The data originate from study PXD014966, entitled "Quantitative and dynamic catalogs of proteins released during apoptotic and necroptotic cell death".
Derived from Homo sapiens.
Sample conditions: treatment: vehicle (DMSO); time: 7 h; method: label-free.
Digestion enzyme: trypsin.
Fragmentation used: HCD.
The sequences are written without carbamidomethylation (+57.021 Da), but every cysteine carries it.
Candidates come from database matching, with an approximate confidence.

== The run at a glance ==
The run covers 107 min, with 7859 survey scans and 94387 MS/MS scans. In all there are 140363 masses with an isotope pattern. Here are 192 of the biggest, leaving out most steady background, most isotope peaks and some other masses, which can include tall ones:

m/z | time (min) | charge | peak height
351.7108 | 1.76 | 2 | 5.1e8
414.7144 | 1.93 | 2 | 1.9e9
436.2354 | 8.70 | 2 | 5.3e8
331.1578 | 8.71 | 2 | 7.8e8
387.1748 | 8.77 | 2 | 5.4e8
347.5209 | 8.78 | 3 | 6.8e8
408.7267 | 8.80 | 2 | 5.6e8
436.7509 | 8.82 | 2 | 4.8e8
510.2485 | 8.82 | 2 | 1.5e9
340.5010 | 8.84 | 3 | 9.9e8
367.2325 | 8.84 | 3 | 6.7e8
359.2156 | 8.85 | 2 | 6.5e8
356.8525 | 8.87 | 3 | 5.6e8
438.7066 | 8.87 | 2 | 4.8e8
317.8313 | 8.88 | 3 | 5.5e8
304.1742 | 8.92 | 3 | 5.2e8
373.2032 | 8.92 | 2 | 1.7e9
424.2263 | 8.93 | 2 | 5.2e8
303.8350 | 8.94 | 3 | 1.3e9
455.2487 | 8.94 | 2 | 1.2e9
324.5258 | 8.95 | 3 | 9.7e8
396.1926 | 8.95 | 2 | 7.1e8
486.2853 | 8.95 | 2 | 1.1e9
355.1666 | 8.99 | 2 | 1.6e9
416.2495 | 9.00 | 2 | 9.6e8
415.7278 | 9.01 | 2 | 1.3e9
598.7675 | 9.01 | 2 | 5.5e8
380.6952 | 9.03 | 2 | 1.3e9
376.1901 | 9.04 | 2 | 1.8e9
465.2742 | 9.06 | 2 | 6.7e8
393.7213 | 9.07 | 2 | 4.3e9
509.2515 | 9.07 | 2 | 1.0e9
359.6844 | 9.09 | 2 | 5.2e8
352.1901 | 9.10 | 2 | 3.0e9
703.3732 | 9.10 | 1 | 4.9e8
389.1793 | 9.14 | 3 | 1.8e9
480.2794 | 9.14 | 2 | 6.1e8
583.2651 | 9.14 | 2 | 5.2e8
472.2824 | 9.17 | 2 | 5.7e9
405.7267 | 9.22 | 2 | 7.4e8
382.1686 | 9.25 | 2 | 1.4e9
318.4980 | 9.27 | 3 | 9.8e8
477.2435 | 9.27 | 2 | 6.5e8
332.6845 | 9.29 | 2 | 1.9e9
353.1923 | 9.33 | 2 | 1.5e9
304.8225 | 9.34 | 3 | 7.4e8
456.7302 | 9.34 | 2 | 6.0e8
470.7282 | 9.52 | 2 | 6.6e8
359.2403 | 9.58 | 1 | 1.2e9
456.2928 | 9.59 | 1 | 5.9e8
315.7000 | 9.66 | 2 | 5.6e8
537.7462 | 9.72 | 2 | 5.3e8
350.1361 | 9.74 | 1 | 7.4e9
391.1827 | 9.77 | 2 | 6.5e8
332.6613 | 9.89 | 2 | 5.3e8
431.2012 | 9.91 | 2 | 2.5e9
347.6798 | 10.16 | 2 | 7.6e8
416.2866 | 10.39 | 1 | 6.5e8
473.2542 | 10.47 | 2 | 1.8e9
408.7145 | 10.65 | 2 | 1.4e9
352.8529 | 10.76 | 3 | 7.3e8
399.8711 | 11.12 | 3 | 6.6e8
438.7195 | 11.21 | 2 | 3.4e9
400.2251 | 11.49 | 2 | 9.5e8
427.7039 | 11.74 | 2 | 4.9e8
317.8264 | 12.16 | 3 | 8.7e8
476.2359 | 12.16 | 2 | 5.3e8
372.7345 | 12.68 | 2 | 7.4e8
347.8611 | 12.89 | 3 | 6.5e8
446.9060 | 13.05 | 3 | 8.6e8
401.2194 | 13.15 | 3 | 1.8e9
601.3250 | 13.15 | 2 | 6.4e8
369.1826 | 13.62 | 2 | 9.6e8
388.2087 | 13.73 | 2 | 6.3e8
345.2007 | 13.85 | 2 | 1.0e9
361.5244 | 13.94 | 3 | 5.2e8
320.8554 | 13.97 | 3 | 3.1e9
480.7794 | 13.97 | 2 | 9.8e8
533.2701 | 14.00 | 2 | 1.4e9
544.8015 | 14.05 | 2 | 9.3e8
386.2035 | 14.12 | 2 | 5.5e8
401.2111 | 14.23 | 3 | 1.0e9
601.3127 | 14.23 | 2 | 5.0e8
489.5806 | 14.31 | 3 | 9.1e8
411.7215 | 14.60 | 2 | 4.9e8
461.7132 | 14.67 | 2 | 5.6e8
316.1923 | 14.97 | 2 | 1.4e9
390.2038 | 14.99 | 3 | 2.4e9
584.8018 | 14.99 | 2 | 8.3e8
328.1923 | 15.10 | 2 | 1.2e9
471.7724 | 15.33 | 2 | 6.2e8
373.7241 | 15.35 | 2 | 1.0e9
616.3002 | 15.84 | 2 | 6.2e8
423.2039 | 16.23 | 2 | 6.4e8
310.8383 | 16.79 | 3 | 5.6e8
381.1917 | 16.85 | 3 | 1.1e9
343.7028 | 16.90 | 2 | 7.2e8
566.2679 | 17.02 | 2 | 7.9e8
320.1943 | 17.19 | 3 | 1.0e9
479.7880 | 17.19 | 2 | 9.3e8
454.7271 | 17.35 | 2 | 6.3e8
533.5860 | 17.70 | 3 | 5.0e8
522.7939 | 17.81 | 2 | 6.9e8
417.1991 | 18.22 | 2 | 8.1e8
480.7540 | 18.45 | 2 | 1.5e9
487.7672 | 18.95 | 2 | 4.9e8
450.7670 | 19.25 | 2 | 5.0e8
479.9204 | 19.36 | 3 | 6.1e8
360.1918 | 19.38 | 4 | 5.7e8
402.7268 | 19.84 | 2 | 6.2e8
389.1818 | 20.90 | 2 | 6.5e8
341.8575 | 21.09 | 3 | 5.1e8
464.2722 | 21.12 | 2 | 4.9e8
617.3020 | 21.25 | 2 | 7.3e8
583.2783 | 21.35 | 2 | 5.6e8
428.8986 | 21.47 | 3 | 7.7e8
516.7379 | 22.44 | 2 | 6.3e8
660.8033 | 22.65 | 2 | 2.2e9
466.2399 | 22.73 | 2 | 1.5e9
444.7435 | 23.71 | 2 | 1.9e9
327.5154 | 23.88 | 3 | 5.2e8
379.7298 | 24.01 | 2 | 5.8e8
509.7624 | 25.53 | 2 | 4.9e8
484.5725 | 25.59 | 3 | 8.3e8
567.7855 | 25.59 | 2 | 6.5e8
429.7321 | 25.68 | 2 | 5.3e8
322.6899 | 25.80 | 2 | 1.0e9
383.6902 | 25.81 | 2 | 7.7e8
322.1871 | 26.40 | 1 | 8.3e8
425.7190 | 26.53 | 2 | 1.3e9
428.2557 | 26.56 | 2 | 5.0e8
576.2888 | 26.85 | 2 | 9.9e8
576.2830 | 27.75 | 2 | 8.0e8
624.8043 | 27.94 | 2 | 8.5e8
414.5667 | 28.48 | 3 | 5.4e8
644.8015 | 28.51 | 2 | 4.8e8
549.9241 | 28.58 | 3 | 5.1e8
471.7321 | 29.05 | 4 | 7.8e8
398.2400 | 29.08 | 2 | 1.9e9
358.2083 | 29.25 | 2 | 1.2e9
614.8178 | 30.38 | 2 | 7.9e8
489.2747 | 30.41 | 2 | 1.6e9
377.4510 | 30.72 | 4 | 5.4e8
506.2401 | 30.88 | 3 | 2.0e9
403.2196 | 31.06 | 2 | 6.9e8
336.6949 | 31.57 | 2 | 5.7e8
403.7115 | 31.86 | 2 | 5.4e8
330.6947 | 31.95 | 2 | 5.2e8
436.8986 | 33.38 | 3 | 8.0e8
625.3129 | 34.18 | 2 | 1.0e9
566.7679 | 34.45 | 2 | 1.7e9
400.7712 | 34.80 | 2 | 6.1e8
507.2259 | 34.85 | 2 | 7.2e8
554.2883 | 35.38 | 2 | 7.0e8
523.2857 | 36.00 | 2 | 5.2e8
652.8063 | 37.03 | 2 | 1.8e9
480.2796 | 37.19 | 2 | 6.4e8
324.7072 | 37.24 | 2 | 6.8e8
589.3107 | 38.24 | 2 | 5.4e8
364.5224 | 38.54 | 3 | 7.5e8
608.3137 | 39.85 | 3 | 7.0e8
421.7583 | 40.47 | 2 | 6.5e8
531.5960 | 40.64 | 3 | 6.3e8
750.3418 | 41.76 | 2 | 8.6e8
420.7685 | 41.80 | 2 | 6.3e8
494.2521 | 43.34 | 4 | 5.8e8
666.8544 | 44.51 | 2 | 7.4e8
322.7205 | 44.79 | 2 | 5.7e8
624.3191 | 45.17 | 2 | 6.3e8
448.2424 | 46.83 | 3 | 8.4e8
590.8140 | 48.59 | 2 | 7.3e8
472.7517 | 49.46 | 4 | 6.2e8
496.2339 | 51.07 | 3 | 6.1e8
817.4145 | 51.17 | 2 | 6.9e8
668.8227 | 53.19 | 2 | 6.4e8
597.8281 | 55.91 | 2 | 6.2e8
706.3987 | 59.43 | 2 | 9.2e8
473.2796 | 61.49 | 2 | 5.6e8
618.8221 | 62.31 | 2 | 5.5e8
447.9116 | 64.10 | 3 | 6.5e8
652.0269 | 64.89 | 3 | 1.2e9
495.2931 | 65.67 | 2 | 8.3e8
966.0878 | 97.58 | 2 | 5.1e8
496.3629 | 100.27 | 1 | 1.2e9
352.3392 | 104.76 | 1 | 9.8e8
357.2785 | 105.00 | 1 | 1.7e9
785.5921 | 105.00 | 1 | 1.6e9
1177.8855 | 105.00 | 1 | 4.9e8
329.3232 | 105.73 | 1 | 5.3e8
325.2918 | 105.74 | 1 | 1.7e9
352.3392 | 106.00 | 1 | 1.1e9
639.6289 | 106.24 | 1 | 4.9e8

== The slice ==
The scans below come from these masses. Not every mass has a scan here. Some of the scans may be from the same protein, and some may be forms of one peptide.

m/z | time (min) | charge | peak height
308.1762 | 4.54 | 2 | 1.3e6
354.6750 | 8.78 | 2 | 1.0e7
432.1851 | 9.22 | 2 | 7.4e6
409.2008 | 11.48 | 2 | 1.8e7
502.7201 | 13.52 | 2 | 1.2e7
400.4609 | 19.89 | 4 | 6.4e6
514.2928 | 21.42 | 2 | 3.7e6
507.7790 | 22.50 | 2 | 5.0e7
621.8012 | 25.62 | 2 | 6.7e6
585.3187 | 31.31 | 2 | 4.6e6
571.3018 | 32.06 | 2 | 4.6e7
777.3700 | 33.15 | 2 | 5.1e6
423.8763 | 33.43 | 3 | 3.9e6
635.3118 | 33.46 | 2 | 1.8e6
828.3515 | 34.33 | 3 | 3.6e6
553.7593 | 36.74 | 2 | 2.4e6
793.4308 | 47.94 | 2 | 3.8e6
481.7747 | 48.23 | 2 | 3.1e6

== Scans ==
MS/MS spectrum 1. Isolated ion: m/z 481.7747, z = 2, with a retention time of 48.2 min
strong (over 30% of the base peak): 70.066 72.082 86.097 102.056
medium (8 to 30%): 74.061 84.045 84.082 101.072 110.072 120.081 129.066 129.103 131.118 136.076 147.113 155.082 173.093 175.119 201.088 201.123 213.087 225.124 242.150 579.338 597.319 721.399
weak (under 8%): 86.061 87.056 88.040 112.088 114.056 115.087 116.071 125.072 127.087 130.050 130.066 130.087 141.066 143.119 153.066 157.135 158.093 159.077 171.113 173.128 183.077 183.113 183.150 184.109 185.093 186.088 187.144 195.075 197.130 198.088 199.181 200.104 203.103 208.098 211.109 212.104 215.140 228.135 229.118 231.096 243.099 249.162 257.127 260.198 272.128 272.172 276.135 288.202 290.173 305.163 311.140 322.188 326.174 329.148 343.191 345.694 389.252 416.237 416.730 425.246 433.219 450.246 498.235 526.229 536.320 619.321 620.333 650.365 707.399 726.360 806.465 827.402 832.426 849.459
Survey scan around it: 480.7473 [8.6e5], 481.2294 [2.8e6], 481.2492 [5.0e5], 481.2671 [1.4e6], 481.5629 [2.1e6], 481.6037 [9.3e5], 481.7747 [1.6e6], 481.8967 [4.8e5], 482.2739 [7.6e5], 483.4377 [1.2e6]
Marked peaks:
immonium T: 74.06
immonium Q-NH3: 84.05
immonium L/I: 86.10
immonium N: 87.06
immonium Q: 101.07
immonium R-NH3: 112.09
immonium F: 120.08
y1-NH3: 158.09
y1: 175.12
b2-NH3: 225.12
b2: 242.15
y2: 288.20
y3: 389.25
y4: 536.32
y5: 650.37
y6: 721.40
y7-NH3: 832.43
y7: 849.46
Best candidate: LQANFTIR
Estimated confidence: 99%

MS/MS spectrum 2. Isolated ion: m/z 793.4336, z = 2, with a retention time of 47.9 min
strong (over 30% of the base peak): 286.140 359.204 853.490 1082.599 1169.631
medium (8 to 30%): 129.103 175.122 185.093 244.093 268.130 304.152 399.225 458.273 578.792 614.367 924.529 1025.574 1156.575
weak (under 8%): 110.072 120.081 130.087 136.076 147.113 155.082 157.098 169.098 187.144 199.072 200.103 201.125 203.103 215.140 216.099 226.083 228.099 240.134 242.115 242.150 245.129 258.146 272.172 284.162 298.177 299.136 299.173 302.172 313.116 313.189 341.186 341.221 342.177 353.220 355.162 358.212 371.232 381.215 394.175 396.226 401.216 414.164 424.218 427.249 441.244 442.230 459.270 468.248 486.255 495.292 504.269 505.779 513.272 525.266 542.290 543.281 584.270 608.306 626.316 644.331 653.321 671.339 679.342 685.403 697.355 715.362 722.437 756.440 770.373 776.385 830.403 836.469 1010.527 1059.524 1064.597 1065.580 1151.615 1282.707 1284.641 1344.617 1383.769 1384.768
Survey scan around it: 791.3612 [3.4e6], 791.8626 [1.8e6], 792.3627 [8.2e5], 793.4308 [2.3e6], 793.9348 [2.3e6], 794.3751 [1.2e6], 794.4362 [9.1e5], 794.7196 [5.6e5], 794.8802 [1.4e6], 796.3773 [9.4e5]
Marked peaks:
GV-CO internal: 129.10
GV internal: 157.10
AP internal: 169.10
y1: 175.12
b2-H2O: 185.09
TL-CO internal: 187.14
AAG internal: 200.10
LS internal: 201.13
b2: 203.10
TL internal: 215.14
APA internal: 240.13
LSG internal: 258.15
VPS internal: 284.16
b3-H2O: 286.14
AAGV internal: 299.17
TLS internal: 302.17
b3: 304.15
y3-NH3: 342.18
GVVP internal: 353.22
y3: 359.20
PAAGV internal: 396.23
b4-H2O: 399.23
y9 2+: 427.25
y4-NH3: 441.24
y4: 458.27
b5-H2O: 486.26
PAAGVV internal: 495.29
b5: 504.27
b6-H2O: 543.28
y6: 614.37
b7-H2O: 644.33
y7: 685.40
b8-H2O: 715.36
y8: 756.44
y9-NH3: 836.47
y9: 853.49
y10: 924.53
y11: 1025.57
y12-H2O: 1064.60
y12-NH3: 1065.58
y12: 1082.60
y13-H2O: 1151.62
y13: 1169.63
y14: 1282.71
y15: 1383.77
y15 isotope: 1384.77
Best candidate: TTTLSGTAPAAGVVPSR
Estimated confidence: 99%

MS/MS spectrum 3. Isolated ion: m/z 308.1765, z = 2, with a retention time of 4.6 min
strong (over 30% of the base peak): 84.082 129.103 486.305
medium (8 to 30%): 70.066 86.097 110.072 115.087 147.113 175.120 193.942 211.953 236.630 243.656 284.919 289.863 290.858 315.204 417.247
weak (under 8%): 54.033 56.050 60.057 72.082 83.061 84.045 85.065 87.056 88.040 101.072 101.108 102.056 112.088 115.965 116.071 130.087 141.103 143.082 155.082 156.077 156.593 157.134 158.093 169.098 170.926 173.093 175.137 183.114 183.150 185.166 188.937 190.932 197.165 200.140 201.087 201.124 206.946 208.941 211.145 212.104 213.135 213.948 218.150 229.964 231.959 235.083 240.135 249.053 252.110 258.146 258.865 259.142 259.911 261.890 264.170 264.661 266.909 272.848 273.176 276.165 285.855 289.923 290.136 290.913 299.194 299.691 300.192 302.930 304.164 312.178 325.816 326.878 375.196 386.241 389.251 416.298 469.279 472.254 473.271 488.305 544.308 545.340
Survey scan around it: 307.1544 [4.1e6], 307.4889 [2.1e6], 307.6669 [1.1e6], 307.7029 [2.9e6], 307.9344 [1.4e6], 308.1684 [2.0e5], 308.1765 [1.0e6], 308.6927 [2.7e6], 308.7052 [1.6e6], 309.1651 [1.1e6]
Marked peaks:
immonium P: 70.07
immonium K-NH3: 84.08
immonium K: 101.11
a2: 115.09
y1-H2O: 129.10
y1-NH3: 130.09
b2: 143.08
y1: 147.11
y2-H2O: 200.14
y2-NH3: 201.12
b3-H2O: 212.10
y2: 218.15
y3: 315.20
y4: 386.24
y5: 473.27
y6: 544.31
Best candidate: AASAPAK
Estimated confidence: 90%

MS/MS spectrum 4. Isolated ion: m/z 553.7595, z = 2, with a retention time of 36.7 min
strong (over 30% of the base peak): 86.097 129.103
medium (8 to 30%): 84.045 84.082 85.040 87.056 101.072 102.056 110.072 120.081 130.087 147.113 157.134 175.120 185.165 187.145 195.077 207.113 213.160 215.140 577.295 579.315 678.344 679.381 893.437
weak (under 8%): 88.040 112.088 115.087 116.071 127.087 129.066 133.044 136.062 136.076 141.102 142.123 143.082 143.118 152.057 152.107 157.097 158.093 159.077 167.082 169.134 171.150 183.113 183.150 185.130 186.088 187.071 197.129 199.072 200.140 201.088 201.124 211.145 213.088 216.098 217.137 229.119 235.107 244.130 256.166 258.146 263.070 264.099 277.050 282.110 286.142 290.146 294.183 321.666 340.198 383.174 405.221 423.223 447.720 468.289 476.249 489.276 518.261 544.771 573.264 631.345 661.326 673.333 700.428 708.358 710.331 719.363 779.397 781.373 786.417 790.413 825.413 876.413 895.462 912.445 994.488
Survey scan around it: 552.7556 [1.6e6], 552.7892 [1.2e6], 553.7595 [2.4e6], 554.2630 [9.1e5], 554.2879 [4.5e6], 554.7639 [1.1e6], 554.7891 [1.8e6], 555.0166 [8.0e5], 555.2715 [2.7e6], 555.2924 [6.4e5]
Marked peaks:
immonium L/I: 86.10
immonium N: 87.06
immonium D: 88.04
immonium R-NH3: 112.09
y1-NH3: 158.09
y1: 175.12
b2-CH4SO: 199.07
b2: 263.07
y2: 290.15
y4: 518.26
y5: 631.35
Best candidate: M[Oxidation]DNVLIDDR
Estimated confidence: 98%

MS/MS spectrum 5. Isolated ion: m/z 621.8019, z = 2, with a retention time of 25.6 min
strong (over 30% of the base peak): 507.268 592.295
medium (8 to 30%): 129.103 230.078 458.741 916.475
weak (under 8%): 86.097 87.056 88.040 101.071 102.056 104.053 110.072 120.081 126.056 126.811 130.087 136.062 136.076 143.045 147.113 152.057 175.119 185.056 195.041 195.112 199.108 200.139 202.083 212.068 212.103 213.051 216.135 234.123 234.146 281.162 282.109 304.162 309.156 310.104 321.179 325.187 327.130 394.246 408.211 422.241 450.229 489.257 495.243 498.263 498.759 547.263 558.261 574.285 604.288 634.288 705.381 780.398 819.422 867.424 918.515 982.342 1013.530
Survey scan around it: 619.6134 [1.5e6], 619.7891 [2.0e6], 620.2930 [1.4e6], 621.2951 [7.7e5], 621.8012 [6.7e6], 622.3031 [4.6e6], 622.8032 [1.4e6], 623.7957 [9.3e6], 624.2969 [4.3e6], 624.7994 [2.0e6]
Marked peaks:
immonium L/I: 86.10
immonium N: 87.06
a1: 88.04
y1-H2O: 129.10
y1-NH3: 130.09
y1: 147.11
PP internal: 195.11
a2: 202.08
b2-H2O: 212.07
NP internal: 212.10
b2-NH3: 213.05
y2-H2O: 216.14
b2: 230.08
y2: 234.15
NPP internal: 309.16
b3-NH3: 310.10
y3: 321.18
PNI internal: 325.19
b3: 327.13
y4: 408.21
PPNI internal: 422.24
y9-NH3 2+: 450.23
y9 2+: 458.74
y5: 495.24
y10-H2O 2+: 498.26
y10-NH3 2+: 498.76
y10 2+: 507.27
y6-H2O: 574.29
y6: 592.30
b6-NH3: 634.29
y7: 705.38
y8: 819.42
y9: 916.48
y10: 1013.53
Best candidate: DNPPNIPSSSSK
Estimated confidence: 99%

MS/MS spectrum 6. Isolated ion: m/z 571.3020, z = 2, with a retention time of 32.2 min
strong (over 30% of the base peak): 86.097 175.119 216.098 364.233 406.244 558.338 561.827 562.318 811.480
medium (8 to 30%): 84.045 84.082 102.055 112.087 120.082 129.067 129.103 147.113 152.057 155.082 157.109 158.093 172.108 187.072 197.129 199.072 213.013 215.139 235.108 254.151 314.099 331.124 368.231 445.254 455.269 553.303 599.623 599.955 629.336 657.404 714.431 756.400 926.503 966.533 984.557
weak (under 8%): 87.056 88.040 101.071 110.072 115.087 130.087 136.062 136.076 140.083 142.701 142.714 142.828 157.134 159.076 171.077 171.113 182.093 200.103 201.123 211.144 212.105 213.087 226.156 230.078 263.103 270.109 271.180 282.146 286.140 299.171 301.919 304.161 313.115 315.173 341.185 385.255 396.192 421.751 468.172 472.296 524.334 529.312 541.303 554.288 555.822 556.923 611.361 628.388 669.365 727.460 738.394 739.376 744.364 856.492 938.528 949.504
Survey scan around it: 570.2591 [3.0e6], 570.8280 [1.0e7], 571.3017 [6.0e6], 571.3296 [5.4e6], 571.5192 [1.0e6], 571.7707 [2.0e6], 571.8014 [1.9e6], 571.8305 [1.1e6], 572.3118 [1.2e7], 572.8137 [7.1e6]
Marked peaks:
immonium Q-NH3: 84.05
immonium L/I: 86.10
immonium N: 87.06
immonium D: 88.04
immonium Q: 101.07
immonium R-NH3: 112.09
y1-H2O: 157.11
y1-NH3: 158.09
y1: 175.12
b2-NH3: 199.07
b2: 216.10
PGV internal: 254.15
DPG internal: 270.11
b3-H2O: 313.12
b3-NH3: 314.10
b3: 331.12
y8 2+: 406.24
y4: 445.25
b5-NH3: 468.17
y5: 558.34
y6: 657.40
y7: 714.43
y8: 811.48
y9: 926.50
Best candidate: TNDPGVLQAAR
Estimated confidence: 99%

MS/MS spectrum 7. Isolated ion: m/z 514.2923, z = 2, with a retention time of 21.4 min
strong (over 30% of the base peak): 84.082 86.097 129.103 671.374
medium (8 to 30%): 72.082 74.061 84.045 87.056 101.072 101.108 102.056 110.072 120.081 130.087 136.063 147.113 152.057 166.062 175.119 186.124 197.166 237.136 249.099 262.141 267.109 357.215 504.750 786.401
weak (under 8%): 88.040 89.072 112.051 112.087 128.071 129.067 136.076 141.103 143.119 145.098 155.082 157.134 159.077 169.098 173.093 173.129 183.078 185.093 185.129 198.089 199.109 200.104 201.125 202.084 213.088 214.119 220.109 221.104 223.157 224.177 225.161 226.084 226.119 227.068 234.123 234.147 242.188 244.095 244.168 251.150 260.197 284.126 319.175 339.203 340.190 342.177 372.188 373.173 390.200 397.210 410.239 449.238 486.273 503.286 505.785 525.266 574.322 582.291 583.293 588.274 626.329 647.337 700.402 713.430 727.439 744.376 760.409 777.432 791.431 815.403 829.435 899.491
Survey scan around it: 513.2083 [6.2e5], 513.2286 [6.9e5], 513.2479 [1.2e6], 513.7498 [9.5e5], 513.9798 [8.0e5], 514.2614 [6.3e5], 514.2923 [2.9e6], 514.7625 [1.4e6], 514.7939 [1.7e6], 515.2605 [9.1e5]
Marked peaks:
immonium Q-NH3: 84.05
immonium K-NH3: 84.08
immonium L/I: 86.10
immonium D: 88.04
immonium Q: 101.07
a1: 101.11
y1-H2O: 129.10
y1-NH3: 130.09
y1: 147.11
b2-H2O: 224.18
b2-NH3: 225.16
b2: 242.19
y2: 262.14
DPA internal: 284.13
b3-H2O: 339.20
b3-NH3: 340.19
b3: 357.22
y3-H2O: 372.19
y3-NH3: 373.17
y3: 390.20
LDPA internal: 397.21
PALQ internal: 410.24
y4: 503.29
parent-NH3 2+: 505.79
PALQD internal: 525.27
y5: 574.32
y6: 671.37
y7: 786.40
y8: 899.49
Best candidate: KLDPALQDK
Estimated confidence: 99%

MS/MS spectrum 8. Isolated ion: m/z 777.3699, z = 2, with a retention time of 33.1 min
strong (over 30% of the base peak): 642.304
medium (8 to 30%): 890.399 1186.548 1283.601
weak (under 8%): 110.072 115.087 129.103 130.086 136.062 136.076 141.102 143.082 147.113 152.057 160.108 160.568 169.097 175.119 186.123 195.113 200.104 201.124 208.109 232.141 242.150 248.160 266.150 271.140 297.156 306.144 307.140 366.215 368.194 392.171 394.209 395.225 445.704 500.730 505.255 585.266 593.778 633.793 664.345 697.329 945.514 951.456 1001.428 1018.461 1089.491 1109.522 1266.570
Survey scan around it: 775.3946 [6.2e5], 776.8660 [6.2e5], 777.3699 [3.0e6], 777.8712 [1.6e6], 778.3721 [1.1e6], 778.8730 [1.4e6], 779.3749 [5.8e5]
Marked peaks:
a2: 115.09
PA-CO internal: 141.10
b2: 143.08
PA internal: 169.10
y1: 175.12
PP internal: 195.11
AQ internal: 200.10
y2: 232.14
QL internal: 242.15
PPA internal: 266.15
b3: 271.14
AQP internal: 297.16
b4: 368.19
y3: 392.17
AQPP internal: 394.21
y7 2+: 445.70
y4: 505.26
y10-NH3 2+: 585.27
y10 2+: 593.78
y11-NH3 2+: 633.79
y11 2+: 642.30
b7: 664.35
y7: 890.40
y8-NH3: 1001.43
y8: 1018.46
y9: 1089.49
y10: 1186.55
y11-NH3: 1266.57
y11: 1283.60
Best candidate: AAQPPAQPCQLCGR
Estimated confidence: 99%

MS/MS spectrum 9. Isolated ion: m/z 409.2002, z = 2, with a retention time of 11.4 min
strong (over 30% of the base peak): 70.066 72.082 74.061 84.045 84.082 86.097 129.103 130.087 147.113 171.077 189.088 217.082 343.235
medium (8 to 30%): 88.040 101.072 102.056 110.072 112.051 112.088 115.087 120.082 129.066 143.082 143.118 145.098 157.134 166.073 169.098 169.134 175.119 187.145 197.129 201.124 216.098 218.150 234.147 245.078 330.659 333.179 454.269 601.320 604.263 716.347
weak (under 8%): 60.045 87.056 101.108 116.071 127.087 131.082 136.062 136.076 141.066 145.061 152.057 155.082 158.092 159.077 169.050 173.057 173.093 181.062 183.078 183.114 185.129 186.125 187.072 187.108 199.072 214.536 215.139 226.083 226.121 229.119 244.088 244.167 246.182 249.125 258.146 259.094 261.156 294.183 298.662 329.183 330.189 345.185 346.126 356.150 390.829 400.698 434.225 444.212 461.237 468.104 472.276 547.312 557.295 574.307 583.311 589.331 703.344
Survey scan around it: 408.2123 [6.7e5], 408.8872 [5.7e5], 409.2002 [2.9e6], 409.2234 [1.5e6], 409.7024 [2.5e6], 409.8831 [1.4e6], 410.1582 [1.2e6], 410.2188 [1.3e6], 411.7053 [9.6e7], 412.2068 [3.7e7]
Marked peaks:
immonium P: 70.07
immonium V: 72.08
a1: 74.06
immonium E-H2O: 84.05
immonium K-NH3: 84.08
immonium D: 88.04
immonium K: 101.11
immonium E: 102.06
y1-H2O: 129.10
y1-NH3: 130.09
y1: 147.11
a2: 189.09
b2-H2O: 199.07
b2: 217.08
y2: 246.18
y3: 343.24
b3: 346.13
y4-H2O: 454.27
y4: 472.28
y5-H2O: 583.31
y5: 601.32
y6: 716.35
Best candidate: TDEEPVK
Estimated confidence: 99%

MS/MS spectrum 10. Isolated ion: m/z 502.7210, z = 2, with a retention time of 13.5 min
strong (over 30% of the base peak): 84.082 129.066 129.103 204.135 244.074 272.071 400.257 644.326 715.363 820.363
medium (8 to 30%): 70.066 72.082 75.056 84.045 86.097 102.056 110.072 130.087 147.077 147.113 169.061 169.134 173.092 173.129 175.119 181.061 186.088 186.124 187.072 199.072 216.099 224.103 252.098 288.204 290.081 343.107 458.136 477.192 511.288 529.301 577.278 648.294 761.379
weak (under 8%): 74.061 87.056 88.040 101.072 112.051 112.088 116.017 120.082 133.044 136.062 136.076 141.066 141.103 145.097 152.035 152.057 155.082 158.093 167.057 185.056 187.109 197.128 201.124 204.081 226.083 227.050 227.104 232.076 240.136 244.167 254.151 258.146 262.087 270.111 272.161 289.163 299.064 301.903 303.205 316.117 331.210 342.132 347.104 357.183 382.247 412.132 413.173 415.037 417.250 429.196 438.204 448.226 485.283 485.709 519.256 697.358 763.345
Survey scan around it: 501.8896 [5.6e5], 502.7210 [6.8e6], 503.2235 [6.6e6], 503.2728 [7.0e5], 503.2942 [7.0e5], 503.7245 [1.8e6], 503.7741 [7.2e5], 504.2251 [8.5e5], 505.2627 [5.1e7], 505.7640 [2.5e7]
Marked peaks:
immonium P: 70.07
immonium V: 72.08
immonium E-H2O: 84.05
immonium K-NH3: 84.08
immonium D: 88.04
a1: 102.06
y1-H2O: 129.10
y1-NH3: 130.09
immonium C(cam): 133.04
y1: 147.11
y2-H2O: 186.12
y2-NH3: 187.11
y2: 204.14
PVG internal: 254.15
a2: 262.09
b2-H2O: 272.07
b2: 290.08
y3: 303.21
ADE internal: 316.12
DEP internal: 342.13
b3-H2O: 343.11
CAD internal: 347.10
y4-H2O: 382.25
y4: 400.26
y8-H2O 2+: 429.20
y8 2+: 438.20
b4-H2O: 458.14
y5-H2O: 511.29
y5: 529.30
y6: 644.33
y7-H2O: 697.36
y7: 715.36
Best candidate: ECADEPVGK
Estimated confidence: 99%

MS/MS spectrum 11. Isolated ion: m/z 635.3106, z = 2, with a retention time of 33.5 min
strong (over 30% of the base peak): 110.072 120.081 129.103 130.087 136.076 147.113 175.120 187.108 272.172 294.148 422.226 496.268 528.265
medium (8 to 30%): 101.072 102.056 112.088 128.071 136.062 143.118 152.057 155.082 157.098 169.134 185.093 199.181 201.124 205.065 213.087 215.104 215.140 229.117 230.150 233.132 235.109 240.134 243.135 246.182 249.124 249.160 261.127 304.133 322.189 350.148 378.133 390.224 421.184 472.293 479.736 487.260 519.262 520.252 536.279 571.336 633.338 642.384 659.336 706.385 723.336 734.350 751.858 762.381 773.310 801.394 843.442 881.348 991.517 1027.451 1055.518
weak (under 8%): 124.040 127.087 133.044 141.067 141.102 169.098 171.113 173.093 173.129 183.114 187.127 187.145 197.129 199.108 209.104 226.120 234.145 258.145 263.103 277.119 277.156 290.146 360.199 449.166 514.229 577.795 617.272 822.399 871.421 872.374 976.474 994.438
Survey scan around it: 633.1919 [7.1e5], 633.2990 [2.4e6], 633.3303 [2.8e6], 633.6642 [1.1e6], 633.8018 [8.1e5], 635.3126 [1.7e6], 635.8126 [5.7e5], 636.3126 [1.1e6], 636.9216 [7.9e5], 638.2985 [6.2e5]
Marked peaks:
immonium E: 102.06
immonium H: 110.07
y1-H2O: 129.10
y1-NH3: 130.09
y1: 147.11
a2: 187.11
b2: 215.10
y2-CH4SO: 230.15
y2-NH3: 277.12
y2: 294.15
PDH internal: 350.15
y7-CH4SO 2+: 390.22
PDHA internal: 421.18
y7 2+: 422.23
y8 2+: 479.74
y9-CH4SO 2+: 496.27
y9-H2O 2+: 519.26
PDHAV internal: 520.25
y9 2+: 528.27
y4: 536.28
y10 2+: 577.80
b6-H2O: 617.27
PDHAVL internal: 633.34
y6-CH4SO: 642.38
y6: 706.39
b7: 734.35
y7: 843.44
b9: 976.47
y9-CH4SO: 991.52
y9: 1055.52
Best candidate: DVPDHAVLEM[Oxidation]K
Estimated confidence: 99%

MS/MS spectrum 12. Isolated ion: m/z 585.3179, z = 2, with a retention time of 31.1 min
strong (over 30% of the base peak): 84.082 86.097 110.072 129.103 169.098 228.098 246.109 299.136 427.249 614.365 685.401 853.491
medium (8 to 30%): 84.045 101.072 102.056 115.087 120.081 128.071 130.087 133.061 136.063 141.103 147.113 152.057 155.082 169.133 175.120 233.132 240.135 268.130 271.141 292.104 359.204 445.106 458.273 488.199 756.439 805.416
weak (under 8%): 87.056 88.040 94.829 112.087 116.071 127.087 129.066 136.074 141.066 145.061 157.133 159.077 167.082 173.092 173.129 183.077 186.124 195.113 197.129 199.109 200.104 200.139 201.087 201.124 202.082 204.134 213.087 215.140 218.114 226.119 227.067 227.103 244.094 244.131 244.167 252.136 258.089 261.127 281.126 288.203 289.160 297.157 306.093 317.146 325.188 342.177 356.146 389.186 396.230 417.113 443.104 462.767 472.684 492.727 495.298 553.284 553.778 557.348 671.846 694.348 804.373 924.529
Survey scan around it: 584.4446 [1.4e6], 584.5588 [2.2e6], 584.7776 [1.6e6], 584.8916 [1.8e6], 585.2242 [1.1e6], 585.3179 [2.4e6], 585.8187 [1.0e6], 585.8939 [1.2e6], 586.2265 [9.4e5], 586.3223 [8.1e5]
Relative to scan 2, the neutral mass is about 416.23 Da lighter. The peaks in common include that scan's y3, y4, y6, y7, y8, y9, y9 2+ and y10.
Marked peaks:
immonium R-NH3: 112.09
b2: 145.06
y1: 175.12
AAG internal: 200.10
a3: 218.11
b3-H2O: 228.10
APA internal: 240.14
b3: 246.11
PAAG internal: 297.16
b4-H2O: 299.14
b4: 317.15
y3-NH3: 342.18
y3: 359.20
y9 2+: 427.25
y4: 458.27
y10 2+: 462.77
y5: 557.35
y6: 614.37
y7: 685.40
b9-H2O: 694.35
y8: 756.44
y9: 853.49
y10: 924.53
Best candidate: SGTAPAAGVVPSR
Estimated confidence: 99%

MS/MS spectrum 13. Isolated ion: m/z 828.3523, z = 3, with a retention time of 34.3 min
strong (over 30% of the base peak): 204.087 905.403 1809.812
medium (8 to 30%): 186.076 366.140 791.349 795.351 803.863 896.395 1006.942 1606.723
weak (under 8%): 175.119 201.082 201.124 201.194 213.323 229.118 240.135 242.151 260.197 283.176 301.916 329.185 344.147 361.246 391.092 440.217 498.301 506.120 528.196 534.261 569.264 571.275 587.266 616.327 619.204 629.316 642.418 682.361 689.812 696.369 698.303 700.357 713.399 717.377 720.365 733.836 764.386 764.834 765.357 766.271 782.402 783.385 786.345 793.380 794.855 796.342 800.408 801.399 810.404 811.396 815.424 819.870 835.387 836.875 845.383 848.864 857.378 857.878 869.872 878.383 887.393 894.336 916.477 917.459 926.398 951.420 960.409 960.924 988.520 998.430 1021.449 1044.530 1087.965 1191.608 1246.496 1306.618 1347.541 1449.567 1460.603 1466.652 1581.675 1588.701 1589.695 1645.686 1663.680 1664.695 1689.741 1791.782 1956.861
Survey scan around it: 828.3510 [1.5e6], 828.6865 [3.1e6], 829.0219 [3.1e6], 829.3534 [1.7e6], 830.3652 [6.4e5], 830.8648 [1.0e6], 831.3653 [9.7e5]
Marked peaks:
ox HexNAc-H2O: 186.08
a2: 201.12
ox HexNAc: 204.09
b2: 229.12
y2: 260.20
b3: 344.15
y3: 361.25
ox HexHexNAc: 366.14
DDC internal: 391.09
y4: 498.30
DDCD internal: 506.12
ox Hex2HexNAc: 528.20
b5: 619.20
y11 2+: 689.81
y6-NH3: 696.37
y6: 713.40
b6: 766.27
Y0 2+: 803.86
b7: 894.34
Y1 2+: 905.40
y8: 988.52
Y2 2+: 1006.94
Y3 2+: 1087.97
b10: 1246.50
b11: 1347.54
b12: 1460.60
Y0: 1606.72
Y1: 1809.81
Best candidate: LDDCDFQTN[Glycan:HexNAc2Hex2Fuc1]HTLK
Estimated confidence: 90%

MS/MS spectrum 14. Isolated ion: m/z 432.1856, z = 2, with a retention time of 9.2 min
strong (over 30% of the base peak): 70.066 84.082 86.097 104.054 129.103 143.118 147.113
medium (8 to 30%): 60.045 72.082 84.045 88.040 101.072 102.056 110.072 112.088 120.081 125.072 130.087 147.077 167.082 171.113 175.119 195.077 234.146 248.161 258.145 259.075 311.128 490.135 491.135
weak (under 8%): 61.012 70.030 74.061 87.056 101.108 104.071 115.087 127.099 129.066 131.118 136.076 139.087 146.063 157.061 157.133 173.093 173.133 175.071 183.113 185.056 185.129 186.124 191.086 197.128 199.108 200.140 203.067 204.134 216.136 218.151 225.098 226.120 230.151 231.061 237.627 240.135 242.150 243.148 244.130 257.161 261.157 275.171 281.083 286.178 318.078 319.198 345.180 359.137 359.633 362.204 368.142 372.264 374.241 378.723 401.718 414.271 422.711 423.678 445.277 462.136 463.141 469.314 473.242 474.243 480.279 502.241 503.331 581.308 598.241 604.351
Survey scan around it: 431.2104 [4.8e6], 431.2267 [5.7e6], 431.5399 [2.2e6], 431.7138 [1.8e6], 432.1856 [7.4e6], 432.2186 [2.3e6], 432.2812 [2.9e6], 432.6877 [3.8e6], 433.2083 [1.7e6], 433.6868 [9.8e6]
Marked peaks: nothing assigned
Best candidate: unidentified

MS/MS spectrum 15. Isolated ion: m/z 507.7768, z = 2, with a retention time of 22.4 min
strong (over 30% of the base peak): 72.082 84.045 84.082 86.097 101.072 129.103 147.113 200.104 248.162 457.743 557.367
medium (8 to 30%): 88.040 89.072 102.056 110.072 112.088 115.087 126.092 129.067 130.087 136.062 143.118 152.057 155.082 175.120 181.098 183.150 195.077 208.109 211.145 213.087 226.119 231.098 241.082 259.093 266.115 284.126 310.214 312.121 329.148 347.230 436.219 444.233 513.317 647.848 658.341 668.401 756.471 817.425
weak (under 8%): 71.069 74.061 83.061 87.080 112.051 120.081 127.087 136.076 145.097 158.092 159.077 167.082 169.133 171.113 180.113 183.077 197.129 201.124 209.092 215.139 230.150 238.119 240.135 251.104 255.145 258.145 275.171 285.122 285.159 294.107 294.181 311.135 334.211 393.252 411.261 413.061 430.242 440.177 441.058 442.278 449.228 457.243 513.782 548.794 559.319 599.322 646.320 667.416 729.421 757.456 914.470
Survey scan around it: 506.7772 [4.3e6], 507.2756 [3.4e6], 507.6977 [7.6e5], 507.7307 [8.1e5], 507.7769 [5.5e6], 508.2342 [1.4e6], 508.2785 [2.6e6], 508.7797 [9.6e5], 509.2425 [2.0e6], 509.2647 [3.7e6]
Marked peaks:
immonium V: 72.08
immonium T: 74.06
immonium E-H2O: 84.05
immonium K-NH3: 84.08
immonium L/I: 86.10
immonium Q: 101.07
a1: 102.06
y1-H2O: 129.10
y1-NH3: 130.09
y1: 147.11
y2-H2O: 230.15
a2: 231.10
b2-H2O: 241.08
y2: 248.16
b2: 259.09
PIV internal: 310.21
EAQ-H2O internal: 311.14
b3-H2O: 312.12
EAQ internal: 329.15
y6-H2O 2+: 334.21
y3: 347.23
PIVT internal: 411.26
b4-H2O: 440.18
y5: 557.37
y6-H2O: 667.42
y6-NH3: 668.40
y7: 756.47
Best candidate: EEAQPIVTK
Estimated confidence: 99%

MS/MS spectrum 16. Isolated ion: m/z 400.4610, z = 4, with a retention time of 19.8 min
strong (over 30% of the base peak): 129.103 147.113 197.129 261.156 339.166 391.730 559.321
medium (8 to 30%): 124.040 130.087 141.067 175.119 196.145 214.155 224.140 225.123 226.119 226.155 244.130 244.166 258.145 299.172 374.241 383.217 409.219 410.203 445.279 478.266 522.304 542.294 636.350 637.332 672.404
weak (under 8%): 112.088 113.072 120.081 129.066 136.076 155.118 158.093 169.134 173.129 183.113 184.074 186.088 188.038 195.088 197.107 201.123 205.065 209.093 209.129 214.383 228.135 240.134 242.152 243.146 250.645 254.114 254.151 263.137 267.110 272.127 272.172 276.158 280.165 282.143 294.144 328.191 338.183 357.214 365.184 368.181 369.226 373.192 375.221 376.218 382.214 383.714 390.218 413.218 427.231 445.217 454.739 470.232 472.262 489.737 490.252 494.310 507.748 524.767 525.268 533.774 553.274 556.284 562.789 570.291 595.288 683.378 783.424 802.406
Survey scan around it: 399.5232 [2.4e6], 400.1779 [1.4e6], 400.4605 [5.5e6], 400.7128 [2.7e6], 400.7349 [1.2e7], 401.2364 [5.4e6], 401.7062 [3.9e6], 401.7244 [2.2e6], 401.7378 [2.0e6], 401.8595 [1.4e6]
Marked peaks:
y1-H2O: 129.10
y1-NH3: 130.09
y1: 147.11
b2-NH3: 209.13
b2: 226.16
y2-H2O: 258.15
y2: 276.16
y3-H2O: 357.21
b3: 373.19
y3: 375.22
b7 2+: 390.22
b8 2+: 454.74
y9-H2O 2+: 470.23
b4: 472.26
b9 2+: 490.25
y10 2+: 507.75
b10-H2O 2+: 524.77
b10-NH3 2+: 525.27
b10 2+: 533.77
b11-H2O 2+: 553.27
y8-H2O: 802.41
Best candidate: KPM[Oxidation]VLGHEASGTVEK
Estimated confidence: 90%

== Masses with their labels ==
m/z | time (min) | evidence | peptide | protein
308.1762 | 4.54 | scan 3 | AASAPAK | TCOF1
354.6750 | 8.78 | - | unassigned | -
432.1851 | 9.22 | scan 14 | unassigned | -
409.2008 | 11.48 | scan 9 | TDEEPVK | HNRNPDL
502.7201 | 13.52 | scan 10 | ECADEPVGK | GLG1
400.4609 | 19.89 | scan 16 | KPM[Oxidation]VLGHEASGTVEK | SORD
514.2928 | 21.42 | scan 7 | KLDPALQDK | GLG1
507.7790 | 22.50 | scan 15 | EEAQPIVTK | HNRNPUL2
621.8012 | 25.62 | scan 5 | DNPPNIPSSSSK | OXA1L
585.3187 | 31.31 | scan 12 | SGTAPAAGVVPSR | MAP4
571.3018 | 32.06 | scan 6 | TNDPGVLQAAR | CST7
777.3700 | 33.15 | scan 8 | AAQPPAQPCQLCGR | ZNF428
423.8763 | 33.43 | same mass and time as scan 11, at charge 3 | DVPDHAVLEM[Oxidation]K | HNRNPUL1
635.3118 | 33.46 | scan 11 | DVPDHAVLEM[Oxidation]K | HNRNPUL1
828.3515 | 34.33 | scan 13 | LDDCDFQTN[Glycan:HexNAc2Hex2Fuc1]HTLK | CST7
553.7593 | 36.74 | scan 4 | M[Oxidation]DNVLIDDR | PPIL4
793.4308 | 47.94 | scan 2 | TTTLSGTAPAAGVVPSR | MAP4
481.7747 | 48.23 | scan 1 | LQANFTIR | TRMT1

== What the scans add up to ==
- Scans 2 and 12: 2 peptides of Microtubule-associated protein 4 (MAP4, P27816). These scans cover residues 872-888 of its 1152 residues.
- Scans 6 and 13: 2 peptides of Cystatin-F (CST7, O76096). These scans cover residues 44-54 and 107-119 of its 145 residues.
- Scans 7 and 10: 2 peptides of Golgi apparatus protein 1 (GLG1, Q92896). These scans cover residues 189-197 and 630-638 of its 1179 residues.